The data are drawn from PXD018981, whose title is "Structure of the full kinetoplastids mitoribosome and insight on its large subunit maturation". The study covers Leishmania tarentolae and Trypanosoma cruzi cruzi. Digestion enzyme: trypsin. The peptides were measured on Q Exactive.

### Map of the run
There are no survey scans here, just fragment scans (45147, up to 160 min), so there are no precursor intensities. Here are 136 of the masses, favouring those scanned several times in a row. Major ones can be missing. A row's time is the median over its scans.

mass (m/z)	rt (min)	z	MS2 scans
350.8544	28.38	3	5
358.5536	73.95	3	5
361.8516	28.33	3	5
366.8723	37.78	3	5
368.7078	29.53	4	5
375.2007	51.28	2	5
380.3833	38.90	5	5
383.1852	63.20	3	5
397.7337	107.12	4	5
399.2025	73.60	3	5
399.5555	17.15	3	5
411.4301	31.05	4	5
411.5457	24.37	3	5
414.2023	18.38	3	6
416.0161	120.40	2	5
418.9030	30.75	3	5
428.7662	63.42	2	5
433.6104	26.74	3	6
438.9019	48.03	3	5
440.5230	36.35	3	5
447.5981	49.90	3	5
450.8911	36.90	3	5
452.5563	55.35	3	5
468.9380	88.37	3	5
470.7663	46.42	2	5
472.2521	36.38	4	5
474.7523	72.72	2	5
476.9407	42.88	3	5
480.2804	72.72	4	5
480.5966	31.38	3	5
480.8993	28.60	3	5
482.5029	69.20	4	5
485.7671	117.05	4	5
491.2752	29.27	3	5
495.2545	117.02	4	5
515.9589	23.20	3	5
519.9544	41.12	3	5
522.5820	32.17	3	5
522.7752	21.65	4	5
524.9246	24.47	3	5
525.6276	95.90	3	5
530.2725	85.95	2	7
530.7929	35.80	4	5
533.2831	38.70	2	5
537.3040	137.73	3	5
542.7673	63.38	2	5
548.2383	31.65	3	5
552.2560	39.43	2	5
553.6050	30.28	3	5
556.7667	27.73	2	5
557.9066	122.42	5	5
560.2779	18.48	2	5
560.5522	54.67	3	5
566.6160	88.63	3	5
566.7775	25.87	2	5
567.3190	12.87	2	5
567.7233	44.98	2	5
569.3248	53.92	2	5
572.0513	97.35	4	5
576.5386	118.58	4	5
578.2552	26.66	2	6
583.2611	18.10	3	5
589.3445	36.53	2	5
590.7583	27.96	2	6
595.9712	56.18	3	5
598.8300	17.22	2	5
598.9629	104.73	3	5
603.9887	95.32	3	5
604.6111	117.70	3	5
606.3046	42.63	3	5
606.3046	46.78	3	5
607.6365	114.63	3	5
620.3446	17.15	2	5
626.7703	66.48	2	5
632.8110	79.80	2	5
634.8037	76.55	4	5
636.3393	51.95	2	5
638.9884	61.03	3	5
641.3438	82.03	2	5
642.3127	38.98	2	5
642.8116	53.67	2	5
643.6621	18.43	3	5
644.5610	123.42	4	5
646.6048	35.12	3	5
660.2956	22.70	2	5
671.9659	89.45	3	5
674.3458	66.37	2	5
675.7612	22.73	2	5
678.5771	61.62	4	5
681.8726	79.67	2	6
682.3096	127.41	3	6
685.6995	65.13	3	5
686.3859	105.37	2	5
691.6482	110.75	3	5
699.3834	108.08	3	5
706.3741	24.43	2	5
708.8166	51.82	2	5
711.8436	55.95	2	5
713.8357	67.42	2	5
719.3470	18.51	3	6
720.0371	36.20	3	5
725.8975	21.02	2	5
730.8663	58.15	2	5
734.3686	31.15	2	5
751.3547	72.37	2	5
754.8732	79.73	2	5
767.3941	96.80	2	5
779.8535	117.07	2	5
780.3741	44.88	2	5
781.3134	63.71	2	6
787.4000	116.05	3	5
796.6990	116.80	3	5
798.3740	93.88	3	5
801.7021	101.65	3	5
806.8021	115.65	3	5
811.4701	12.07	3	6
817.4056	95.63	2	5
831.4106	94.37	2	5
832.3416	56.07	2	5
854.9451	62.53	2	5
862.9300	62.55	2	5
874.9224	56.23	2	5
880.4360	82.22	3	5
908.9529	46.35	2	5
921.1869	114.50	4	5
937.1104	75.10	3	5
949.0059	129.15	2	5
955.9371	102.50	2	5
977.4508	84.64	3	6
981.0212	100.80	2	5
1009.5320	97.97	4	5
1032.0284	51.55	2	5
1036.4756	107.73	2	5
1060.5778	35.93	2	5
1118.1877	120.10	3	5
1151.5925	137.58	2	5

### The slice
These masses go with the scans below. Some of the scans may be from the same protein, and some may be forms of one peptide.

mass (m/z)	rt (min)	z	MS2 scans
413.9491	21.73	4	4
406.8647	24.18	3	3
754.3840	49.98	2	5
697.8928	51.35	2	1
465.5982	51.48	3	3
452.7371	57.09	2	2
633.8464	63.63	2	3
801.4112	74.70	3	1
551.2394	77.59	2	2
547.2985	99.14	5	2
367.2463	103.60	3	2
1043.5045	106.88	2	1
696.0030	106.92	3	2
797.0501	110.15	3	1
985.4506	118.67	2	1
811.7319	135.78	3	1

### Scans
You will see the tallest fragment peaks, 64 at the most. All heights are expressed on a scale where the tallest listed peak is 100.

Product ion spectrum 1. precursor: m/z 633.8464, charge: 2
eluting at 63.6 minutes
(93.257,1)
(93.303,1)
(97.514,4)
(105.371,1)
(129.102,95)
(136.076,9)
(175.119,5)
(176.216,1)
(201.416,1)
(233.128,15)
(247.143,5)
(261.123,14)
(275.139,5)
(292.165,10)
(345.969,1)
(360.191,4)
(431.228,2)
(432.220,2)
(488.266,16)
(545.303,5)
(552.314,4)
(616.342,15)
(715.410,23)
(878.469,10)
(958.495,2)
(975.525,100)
Proposed peptide: YKPYVALQER (99%)
Source protein: Uncharacterized protein (LtaPh_3637500, A0A640KV49, Leishmania tarentolae)
Explained peaks:
175.119  y1 +R
432.220  y3 +QE
545.303  y4 +L
616.342  y5 +A
715.410  y6 +V
878.469  y7 +Y
975.525  y8 +P
488.266  y8(2+)
552.314  y9(2+) +K
292.165  b2 +YK
431.228  y7-NH3(2+)
958.495  y8-NH3
275.139  b2-NH3
233.128  internal PY-CO
261.123  internal PY
360.191  internal PYV
136.076  imm(Y)

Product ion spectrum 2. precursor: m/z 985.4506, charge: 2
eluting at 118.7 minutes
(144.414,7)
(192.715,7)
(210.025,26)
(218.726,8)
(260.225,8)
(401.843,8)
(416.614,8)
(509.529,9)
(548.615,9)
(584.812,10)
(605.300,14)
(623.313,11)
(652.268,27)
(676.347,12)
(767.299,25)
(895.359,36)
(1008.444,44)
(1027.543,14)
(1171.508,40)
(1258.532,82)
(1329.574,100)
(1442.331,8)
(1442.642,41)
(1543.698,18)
Proposed peptide: GAGGPSTLASYLQDTESC[Carbamidomethyl]R (99%)
Source protein: Putative mitochondrial RNA binding protein (C3747_73g110, A0A2V2WNM0, Trypanosoma cruzi)
Explained peaks:
652.268  y5
767.299  y6 +D
895.359  y7 +Q
1008.444  y8 +L
1171.508  y9 +Y
1258.532  y10 +S
1329.574  y11 +A
1442.642  y12 +L
1543.698  y13 +T
623.313  b8-H2O

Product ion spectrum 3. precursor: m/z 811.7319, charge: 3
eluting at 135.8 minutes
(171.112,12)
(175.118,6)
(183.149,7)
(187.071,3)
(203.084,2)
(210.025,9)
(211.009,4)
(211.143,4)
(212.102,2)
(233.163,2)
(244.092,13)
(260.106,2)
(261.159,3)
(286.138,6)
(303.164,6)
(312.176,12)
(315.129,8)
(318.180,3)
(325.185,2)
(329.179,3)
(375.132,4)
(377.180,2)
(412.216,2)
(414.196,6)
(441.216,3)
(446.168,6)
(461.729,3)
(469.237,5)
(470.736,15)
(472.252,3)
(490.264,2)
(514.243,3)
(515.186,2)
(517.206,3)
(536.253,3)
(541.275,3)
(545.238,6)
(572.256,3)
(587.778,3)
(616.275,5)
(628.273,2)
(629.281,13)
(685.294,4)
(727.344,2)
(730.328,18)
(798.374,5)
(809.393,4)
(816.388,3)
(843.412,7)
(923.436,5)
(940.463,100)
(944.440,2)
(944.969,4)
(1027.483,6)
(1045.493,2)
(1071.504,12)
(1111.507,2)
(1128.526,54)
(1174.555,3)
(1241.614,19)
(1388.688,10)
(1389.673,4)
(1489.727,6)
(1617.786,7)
Proposed peptide: VADQMASIGATFLGMPLTGMEHR (99%)
Source protein: Putative mitochondrial RNA binding protein (C3747_73g110, A0A2V2WNM0, Trypanosoma cruzi)
Explained peaks:
175.118  y1 +R
312.176  y2 +H
441.216  y3 +E
572.256  y4 +M
629.281  y5 +G
730.328  y6 +T
843.412  y7 +L
940.463  y8 +P
470.736  y8(2+)
1071.504  y9 +M
536.253  y9(2+)
1128.526  y10 +G
1241.614  y11 +L
1388.688  y12 +F
1489.727  y13 +T
1617.786  y15 +GA
809.393  y15(2+)
944.969  y18(2+) +ASI
171.112  b2 +VA
286.138  b3 +D
414.196  b4 +Q
545.238  b5 +M
616.275  b6 +A
816.388  b8 +SI
944.440  b10 +GA
1045.493  b11 +T
923.436  y8-NH3
461.729  y8-H2O(2+)
1111.507  y10-NH3
685.294  b7-H2O
798.374  b8-H2O
1027.483  b11-H2O
1174.555  b12-H2O
183.149  internal PL-CO
187.071  internal AD
203.084  internal MA
211.143  internal PL
233.163  internal FL-CO
244.092  internal DQ
260.106  internal QM
261.159  internal FL
315.129  internal ADQ
318.180  internal FLG
329.179  internal ASIG
375.132  internal DQM
377.180  internal GATF
446.168  internal ADQM

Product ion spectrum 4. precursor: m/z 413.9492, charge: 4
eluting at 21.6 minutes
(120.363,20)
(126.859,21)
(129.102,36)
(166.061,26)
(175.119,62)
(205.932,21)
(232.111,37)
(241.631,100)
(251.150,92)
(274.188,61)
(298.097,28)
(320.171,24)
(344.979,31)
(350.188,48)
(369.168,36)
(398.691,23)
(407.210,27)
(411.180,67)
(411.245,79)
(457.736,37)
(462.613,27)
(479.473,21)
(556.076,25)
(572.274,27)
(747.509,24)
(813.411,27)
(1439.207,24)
Proposed peptide: LHC[Carbamidomethyl]VDNTNC[Carbamidomethyl]KHVR (99%)
Source protein: Ribosomal protein L14, putative (LtaPh_3437500, A0A640KRQ9, Leishmania tarentolae)
Explained peaks:
175.119  y1 +R
274.188  y2 +V
411.245  y3 +H
350.188  y5(2+) +C[Carbamidomethyl]K
813.411  y6 +N
407.210  y6(2+)
457.736  y7(2+) +T
572.274  y9(2+) +DN
251.150  b2 +LH
411.180  b3 +C[Carbamidomethyl]
398.691  y6-NH3(2+)
298.097  internal HC[Carbamidomethyl]

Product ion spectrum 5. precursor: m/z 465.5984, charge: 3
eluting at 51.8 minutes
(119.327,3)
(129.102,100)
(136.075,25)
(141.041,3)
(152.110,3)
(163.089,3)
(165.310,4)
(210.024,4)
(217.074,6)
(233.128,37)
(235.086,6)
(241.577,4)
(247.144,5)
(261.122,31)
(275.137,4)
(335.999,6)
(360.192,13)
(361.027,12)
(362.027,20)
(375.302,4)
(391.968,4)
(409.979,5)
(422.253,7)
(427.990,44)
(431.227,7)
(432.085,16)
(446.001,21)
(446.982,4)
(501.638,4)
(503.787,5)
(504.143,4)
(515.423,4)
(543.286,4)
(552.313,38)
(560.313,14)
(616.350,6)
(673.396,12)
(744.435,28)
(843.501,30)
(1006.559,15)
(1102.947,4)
Against scan 1, the neutral mass is about 128.10 Da heavier. Moved by the same mass: scan 1's y3 to 560.313 (y4 here), y4 to 673.396 (y5 here), y5 to 744.435 (y6 here), y6 to 843.501 (y7 here), y7 to 1006.559 (y8 here).
Proposed peptide: YKPYVALQERK (99%)
Source protein: Uncharacterized protein (LtaPh_3637500, A0A640KV49, Leishmania tarentolae)
Explained peaks:
152.110  y2(2+) +RK
560.313  y4 +QE
673.396  y5 +L
744.435  y6 +A
843.501  y7 +V
422.253  y7(2+)
1006.559  y8 +Y
503.787  y8(2+)
552.313  y9(2+) +P
616.350  y10(2+) +K
129.102  y1-H2O
543.286  y4-NH3
275.137  b2-NH3
360.192  internal PYV
431.227  internal PYVA
136.075  imm(Y)

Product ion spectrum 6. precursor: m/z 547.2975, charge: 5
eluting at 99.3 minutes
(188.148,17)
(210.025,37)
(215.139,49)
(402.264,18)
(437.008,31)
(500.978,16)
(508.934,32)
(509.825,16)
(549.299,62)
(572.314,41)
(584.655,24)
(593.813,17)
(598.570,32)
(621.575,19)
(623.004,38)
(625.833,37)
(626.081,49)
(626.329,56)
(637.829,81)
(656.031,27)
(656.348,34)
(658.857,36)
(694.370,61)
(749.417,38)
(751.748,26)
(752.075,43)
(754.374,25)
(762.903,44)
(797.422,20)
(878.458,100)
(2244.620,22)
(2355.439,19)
Proposed peptide: TLQHSSLVDKVHLMSERPSVEALR (90%)
Source protein: Putative mitochondrial RNA binding protein (C3747_73g110, A0A2V2WNM0, Trypanosoma cruzi)
Explained peaks:
572.314  y10(2+)
637.829  y11(2+) +M
694.370  y12(2+) +L
762.903  y13(2+) +H
508.934  y13(3+)
584.655  y15(3+) +KV
623.004  y16(3+) +D
656.031  y17(3+) +V
751.748  y20(3+) +SSL
797.422  y21(3+) +H
215.139  b2 +TL
754.374  y13-NH3(2+)

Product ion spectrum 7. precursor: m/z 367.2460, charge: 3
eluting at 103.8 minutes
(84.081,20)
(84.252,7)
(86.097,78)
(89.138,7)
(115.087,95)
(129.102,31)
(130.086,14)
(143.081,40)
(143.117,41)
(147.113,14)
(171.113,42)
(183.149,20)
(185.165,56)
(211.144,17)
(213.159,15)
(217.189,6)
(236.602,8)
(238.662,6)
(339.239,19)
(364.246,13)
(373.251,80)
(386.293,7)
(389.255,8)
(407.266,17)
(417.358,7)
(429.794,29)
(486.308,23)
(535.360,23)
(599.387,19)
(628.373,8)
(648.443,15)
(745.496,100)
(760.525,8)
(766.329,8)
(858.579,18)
Proposed peptide: AAVLPLKFLK (99%)
Source protein: Putative mitochondrial RNA binding protein (C3747_73g110, A0A2V2WNM0, Trypanosoma cruzi)
Explained peaks:
147.113  y1 +K
407.266  y3 +FL
535.360  y4 +K
648.443  y5 +L
745.496  y6 +P
373.251  y6(2+)
858.579  y7 +L
429.794  y7(2+)
143.081  b2 +AA
129.102  y1-H2O
130.086  y1-NH3
389.255  y3-H2O
115.087  a2
143.117  internal AV-CO
171.113  internal AV
183.149  internal LP-CO
185.165  internal VL-CO
211.144  internal LP
213.159  internal VL
339.239  internal PLK
486.308  internal PLKF
599.387  internal PLKFL
84.081  imm(K-NH3)
86.097  imm(L/I)

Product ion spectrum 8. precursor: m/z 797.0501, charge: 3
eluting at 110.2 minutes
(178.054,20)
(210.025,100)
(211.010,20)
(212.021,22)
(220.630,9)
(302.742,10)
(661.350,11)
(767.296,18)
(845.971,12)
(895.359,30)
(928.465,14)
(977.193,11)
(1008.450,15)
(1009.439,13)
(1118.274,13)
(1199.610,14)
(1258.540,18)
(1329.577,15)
Proposed peptide: YVRGAGGPSTLASYLQDTESC[Carbamidomethyl]R picked at isotope +1 (90%)
Source protein: Putative mitochondrial RNA binding protein (C3747_73g110, A0A2V2WNM0, Trypanosoma cruzi)
Explained peaks:
767.296  y6
895.359  y7 +Q
1008.450  y8 +L
1258.540  y10 +SY
1329.577  y11 +A
661.350  b7
928.465  b10-H2O
1199.610  b13-H2O

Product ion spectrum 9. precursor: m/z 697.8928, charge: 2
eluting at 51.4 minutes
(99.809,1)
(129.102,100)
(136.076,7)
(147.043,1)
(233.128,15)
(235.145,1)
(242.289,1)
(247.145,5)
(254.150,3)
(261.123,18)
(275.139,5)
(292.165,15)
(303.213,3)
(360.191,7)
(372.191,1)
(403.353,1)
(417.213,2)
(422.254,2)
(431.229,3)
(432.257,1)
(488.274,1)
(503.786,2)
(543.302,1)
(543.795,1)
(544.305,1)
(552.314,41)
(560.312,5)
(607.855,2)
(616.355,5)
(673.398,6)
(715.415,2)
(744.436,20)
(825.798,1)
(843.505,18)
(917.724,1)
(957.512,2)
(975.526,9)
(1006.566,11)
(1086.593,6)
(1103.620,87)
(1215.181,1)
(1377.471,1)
The same neutral mass as scan 5, in a different charge state and at about the same time. Shared peaks include that scan's y5, y6, y7, y7(2+), y8, y8(2+), y9(2+) and y10(2+).
Proposed peptide: YKPYVALQERK (99%)
Source protein: Uncharacterized protein (LtaPh_3637500, A0A640KV49, Leishmania tarentolae)
Explained peaks:
303.213  y2 +RK
432.257  y3 +E
560.312  y4 +Q
673.398  y5 +L
744.436  y6 +A
843.505  y7 +V
422.254  y7(2+)
1006.566  y8 +Y
503.786  y8(2+)
1103.620  y9 +P
552.314  y9(2+)
616.355  y10(2+) +K
292.165  b2 +YK
129.102  y1-H2O
1086.593  y9-NH3
543.302  y9-H2O(2+)
543.795  y9-NH3(2+)
275.139  b2-NH3
372.191  b3-NH3
233.128  internal PY-CO
261.123  internal PY
360.191  internal PYV
431.229  internal PYVA
136.076  imm(Y)

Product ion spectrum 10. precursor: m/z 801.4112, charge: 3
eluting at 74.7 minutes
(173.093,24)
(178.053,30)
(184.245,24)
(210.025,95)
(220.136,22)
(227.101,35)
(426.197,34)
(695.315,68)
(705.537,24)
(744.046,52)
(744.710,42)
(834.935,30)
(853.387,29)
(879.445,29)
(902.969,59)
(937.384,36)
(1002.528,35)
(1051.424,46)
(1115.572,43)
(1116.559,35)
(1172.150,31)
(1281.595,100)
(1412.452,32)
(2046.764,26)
Proposed peptide: ATPEGAAPGIKKPSMLSSGSMSAAR (60%)
Source protein: C2H2-type domain-containing protein (ECC02_008209, A0A7J6XWC6, Trypanosoma cruzi), if the peptide is right
Explained peaks:
853.387  y9
1281.595  y13
902.969  y18(2+)
1002.528  y21(2+) +GAA
1115.572  y23(2+) +PE
744.046  y23(3+)
173.093  b2 +AT
426.197  internal PEGAA

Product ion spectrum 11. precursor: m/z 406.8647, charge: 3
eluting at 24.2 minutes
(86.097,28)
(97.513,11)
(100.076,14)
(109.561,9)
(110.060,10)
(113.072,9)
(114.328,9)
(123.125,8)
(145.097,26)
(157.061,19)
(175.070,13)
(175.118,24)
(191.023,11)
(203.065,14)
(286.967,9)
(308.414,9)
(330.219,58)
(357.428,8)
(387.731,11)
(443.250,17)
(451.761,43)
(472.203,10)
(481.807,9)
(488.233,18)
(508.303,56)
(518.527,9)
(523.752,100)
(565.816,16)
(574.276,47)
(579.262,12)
Proposed peptide: ATAERFAHC[Carbamidomethyl]R (90%)
Source protein: Ribosomal protein L14, putative (LtaPh_3437500, A0A640KRQ9, Leishmania tarentolae)
Explained peaks:
175.118  y1 +R
472.203  y3 +HC[Carbamidomethyl]
488.233  y7(2+)
523.752  y8(2+) +A
574.276  y9(2+) +T
145.097  a2

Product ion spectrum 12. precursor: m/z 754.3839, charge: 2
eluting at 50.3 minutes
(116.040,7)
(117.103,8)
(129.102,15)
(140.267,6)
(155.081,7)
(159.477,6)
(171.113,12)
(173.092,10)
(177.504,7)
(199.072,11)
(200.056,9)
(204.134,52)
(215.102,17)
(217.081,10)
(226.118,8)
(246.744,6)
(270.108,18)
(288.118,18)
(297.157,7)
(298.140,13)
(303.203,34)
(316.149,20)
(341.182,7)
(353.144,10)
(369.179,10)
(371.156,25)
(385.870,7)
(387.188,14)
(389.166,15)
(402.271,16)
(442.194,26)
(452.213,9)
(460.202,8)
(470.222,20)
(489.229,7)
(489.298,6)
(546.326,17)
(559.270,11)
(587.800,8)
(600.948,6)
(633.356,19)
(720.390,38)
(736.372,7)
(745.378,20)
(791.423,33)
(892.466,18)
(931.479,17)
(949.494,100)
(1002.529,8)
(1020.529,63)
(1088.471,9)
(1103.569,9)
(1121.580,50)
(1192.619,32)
Proposed peptide: ESATVQLQTPFMR (90%)
Source protein: Putative myosin heavy chain (C3747_9g156, A0A2V2XFY9, Trypanosoma cruzi)
Explained peaks:
892.466  y7
1020.529  y8 +Q
217.081  b2 +ES
288.118  b3 +A
389.166  b4 +T
199.072  b2-H2O
270.108  b3-H2O
371.156  b4-H2O
470.222  b5-H2O
745.378  parent-H2O(2+)

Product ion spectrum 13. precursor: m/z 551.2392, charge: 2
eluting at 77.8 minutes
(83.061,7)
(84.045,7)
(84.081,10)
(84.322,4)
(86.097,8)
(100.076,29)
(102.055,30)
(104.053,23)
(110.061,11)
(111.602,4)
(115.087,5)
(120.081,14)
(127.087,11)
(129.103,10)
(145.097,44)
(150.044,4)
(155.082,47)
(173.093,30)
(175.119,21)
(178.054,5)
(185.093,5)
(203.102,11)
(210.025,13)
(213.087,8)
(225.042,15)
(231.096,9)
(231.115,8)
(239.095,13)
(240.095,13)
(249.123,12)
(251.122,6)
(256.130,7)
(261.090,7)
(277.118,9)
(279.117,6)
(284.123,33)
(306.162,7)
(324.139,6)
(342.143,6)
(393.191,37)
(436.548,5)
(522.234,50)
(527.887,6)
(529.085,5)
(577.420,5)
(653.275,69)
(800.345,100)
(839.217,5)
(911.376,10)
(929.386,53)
Proposed peptide: ATEFMESMR (99%)
Source protein: Putative mitochondrial RNA binding protein (C3747_73g110, A0A2V2WNM0, Trypanosoma cruzi)
Explained peaks:
175.119  y1 +R
306.162  y2 +M
393.191  y3 +S
522.234  y4 +E
653.275  y5 +M
800.345  y6 +F
929.386  y7 +E
173.093  b2 +AT
911.376  y7-H2O
155.082  b2-H2O
284.123  b3-H2O
145.097  a2
203.102  internal TE-CO
213.087  internal TE-H2O
231.096  internal TE
249.123  internal EF-CO
251.122  internal FM-CO
261.090  internal ME
277.118  internal EF
279.117  internal FM
84.045  imm(E-H2O)
102.055  imm(E)
104.053  imm(M)
120.081  imm(F)

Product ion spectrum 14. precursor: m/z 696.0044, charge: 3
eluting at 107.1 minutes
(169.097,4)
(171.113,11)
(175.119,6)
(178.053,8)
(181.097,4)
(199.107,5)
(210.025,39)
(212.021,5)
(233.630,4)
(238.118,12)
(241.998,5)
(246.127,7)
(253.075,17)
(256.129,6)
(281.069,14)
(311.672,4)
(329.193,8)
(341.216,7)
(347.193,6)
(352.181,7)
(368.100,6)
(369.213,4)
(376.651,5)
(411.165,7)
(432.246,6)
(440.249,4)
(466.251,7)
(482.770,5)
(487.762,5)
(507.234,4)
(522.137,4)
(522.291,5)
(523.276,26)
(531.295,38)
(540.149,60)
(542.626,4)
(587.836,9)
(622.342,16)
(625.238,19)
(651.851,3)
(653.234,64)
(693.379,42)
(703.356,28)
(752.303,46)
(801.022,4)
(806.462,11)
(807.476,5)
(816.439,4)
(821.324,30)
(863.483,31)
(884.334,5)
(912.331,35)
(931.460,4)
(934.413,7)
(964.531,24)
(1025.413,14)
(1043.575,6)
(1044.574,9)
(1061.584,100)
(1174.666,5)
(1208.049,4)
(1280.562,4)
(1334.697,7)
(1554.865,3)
Proposed peptide: C[Pyro-carbamidomethyl]HSGDIVC[Carbamidomethyl]LPTGIAVGHGPR (75%)
Source protein: Putative mitochondrial RNA binding protein (C3747_73g110, A0A2V2WNM0, Trypanosoma cruzi), if the peptide is right
Explained peaks:
175.119  y1 +R
329.193  y3 +GP
466.251  y4 +H
233.630  y4(2+)
523.276  y5 +G
622.342  y6 +V
311.672  y6(2+)
693.379  y7 +A
347.193  y7(2+)
806.462  y8 +I
863.483  y9 +G
432.246  y9(2+)
964.531  y10 +T
482.770  y10(2+)
1061.584  y11 +P
531.295  y11(2+)
1174.666  y12 +L
587.836  y12(2+)
1334.697  y13 +C[Carbamidomethyl]
281.069  b2 +C[Pyro-carbamidomethyl]H
368.100  b3 +S
540.149  b5 +GD
653.234  b6 +I
752.303  b7 +V
376.651  b7(2+)
912.331  b8 +C[Carbamidomethyl]
1025.413  b9 +L
1043.575  y11-H2O
522.291  y11-H2O(2+)
522.137  b5-H2O
253.075  a2
625.238  a6
884.334  a8
171.113  internal GI
181.097  internal PT-H2O
199.107  internal PT
238.118  internal PTG-H2O
256.129  internal PTG
341.216  internal GIAV
369.213  internal LPTG
440.249  internal PTGIA

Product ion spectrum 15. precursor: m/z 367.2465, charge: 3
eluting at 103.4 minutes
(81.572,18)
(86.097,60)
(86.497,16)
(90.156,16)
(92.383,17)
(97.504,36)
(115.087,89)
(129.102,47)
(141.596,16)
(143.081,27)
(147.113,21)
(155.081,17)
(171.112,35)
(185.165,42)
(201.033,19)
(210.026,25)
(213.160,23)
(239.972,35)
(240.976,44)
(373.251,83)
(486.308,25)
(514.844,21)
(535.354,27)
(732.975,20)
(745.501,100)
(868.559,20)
The same precursor as scan 7 and at about the same time. Shared peaks include scan 7's b2, y1, y4, y6 and y6(2+).
Proposed peptide: AAVLPLKFLK (98%)
Source protein: Putative mitochondrial RNA binding protein (C3747_73g110, A0A2V2WNM0, Trypanosoma cruzi)
Explained peaks:
147.113  y1 +K
535.354  y4 +KFL
745.501  y6 +PL
373.251  y6(2+)
514.844  y9(2+) +AVL
143.081  b2 +AA
129.102  y1-H2O
115.087  a2
171.112  internal AV
185.165  internal VL-CO
213.160  internal VL
486.308  internal PLKF
86.097  imm(L/I)

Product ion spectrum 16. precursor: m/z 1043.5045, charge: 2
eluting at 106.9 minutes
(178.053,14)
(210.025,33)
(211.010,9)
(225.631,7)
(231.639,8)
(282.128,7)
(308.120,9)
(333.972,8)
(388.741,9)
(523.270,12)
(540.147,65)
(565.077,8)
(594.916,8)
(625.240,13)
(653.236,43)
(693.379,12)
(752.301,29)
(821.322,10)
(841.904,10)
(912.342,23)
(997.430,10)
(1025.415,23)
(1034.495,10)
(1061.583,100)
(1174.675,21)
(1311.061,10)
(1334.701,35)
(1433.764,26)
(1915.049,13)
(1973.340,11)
Proposed peptide: C[Pyro-carbamidomethyl]HSGDIVC[Carbamidomethyl]LPTGIAVGHGPR (35%)
Source protein: Putative mitochondrial RNA binding protein (C3747_73g110, A0A2V2WNM0, Trypanosoma cruzi), if the peptide is right
Explained peaks:
523.270  y5
693.379  y7 +AV
1061.583  y11
1174.675  y12 +L
1334.701  y13 +C[Carbamidomethyl]
1433.764  y14 +V
540.147  b5
653.236  b6 +I
752.301  b7 +V
912.342  b8 +C[Carbamidomethyl]
1025.415  b9 +L
625.240  a6
1034.495  parent-H2O(2+)

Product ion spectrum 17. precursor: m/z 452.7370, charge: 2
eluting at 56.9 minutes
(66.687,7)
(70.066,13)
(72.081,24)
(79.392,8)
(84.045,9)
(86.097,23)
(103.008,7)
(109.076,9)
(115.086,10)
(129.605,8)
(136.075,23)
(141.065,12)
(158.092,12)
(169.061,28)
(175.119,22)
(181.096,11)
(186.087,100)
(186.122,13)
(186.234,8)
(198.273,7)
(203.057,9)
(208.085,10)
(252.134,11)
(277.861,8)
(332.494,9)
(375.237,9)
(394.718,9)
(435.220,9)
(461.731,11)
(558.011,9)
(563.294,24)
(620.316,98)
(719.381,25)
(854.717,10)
Proposed peptide: ANVGGMLSR (99%)
Source protein: Putative mitochondrial RNA binding protein (C3747_73g110, A0A2V2WNM0, Trypanosoma cruzi)
Explained peaks:
175.119  y1 +R
375.237  y3 +LS
563.294  y5 +GM
620.316  y6 +G
719.381  y7 +V
186.087  b2 +AN
169.061  b2-NH3
158.092  a2
72.081  imm(V)
86.097  imm(L/I)

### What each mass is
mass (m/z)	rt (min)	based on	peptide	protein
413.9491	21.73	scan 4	LHC[Carbamidomethyl]VDNTNC[Carbamidomethyl]KHVR	Ribosomal protein L14, putative (A0A640KRQ9)
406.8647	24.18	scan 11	ATAERFAHC[Carbamidomethyl]R	Ribosomal protein L14, putative (A0A640KRQ9)
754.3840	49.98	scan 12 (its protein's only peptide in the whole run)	ESATVQLQTPFMR	Putative myosin heavy chain (A0A2V2XFY9) (rests on one peptide)
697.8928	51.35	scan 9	YKPYVALQERK	Uncharacterized protein (A0A640KV49)
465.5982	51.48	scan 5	YKPYVALQERK	Uncharacterized protein (A0A640KV49)
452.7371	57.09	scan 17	ANVGGMLSR	Putative mitochondrial RNA binding protein (A0A2V2WNM0)
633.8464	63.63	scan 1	YKPYVALQER	Uncharacterized protein (A0A640KV49)
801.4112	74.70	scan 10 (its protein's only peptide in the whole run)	ATPEGAAPGIKKPSMLSSGSMSAAR (uncertain)	C2H2-type domain-containing protein (A0A7J6XWC6), if the peptide is right (rests on one peptide)
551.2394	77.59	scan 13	ATEFMESMR	Putative mitochondrial RNA binding protein (A0A2V2WNM0)
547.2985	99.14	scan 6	TLQHSSLVDKVHLMSERPSVEALR	Putative mitochondrial RNA binding protein (A0A2V2WNM0)
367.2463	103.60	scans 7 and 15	AAVLPLKFLK	Putative mitochondrial RNA binding protein (A0A2V2WNM0)
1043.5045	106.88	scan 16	C[Pyro-carbamidomethyl]HSGDIVC[Carbamidomethyl]LPTGIAVGHGPR (only a guess)	Putative mitochondrial RNA binding protein (A0A2V2WNM0), if the peptide is right
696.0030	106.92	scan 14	C[Pyro-carbamidomethyl]HSGDIVC[Carbamidomethyl]LPTGIAVGHGPR (uncertain)	Putative mitochondrial RNA binding protein (A0A2V2WNM0), if the peptide is right
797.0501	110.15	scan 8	YVRGAGGPSTLASYLQDTESC[Carbamidomethyl]R picked at isotope +1	Putative mitochondrial RNA binding protein (A0A2V2WNM0)
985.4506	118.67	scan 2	GAGGPSTLASYLQDTESC[Carbamidomethyl]R	Putative mitochondrial RNA binding protein (A0A2V2WNM0)
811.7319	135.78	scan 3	VADQMASIGATFLGMPLTGMEHR	Putative mitochondrial RNA binding protein (A0A2V2WNM0)

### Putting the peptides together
- Scans 1, 5 and 9: 2 peptides of Uncharacterized protein (LtaPh_3637500, A0A640KV49, Leishmania tarentolae). These scans cover residues 154-164 of its 198 residues.
- Scans 2, 3, 6, 7, 8, 13, 15 and 17: 7 peptides of Putative mitochondrial RNA binding protein (C3747_73g110, A0A2V2WNM0, Trypanosoma cruzi). These scans cover residues 48-125 and 277-295 of its 309 residues. Scans 14 and 16 may belong here too.
- Scans 4 and 11: 2 peptides of Ribosomal protein L14, putative (LtaPh_3437500, A0A640KRQ9, Leishmania tarentolae). These scans cover residues 66-78 and 83-92 of its 190 residues.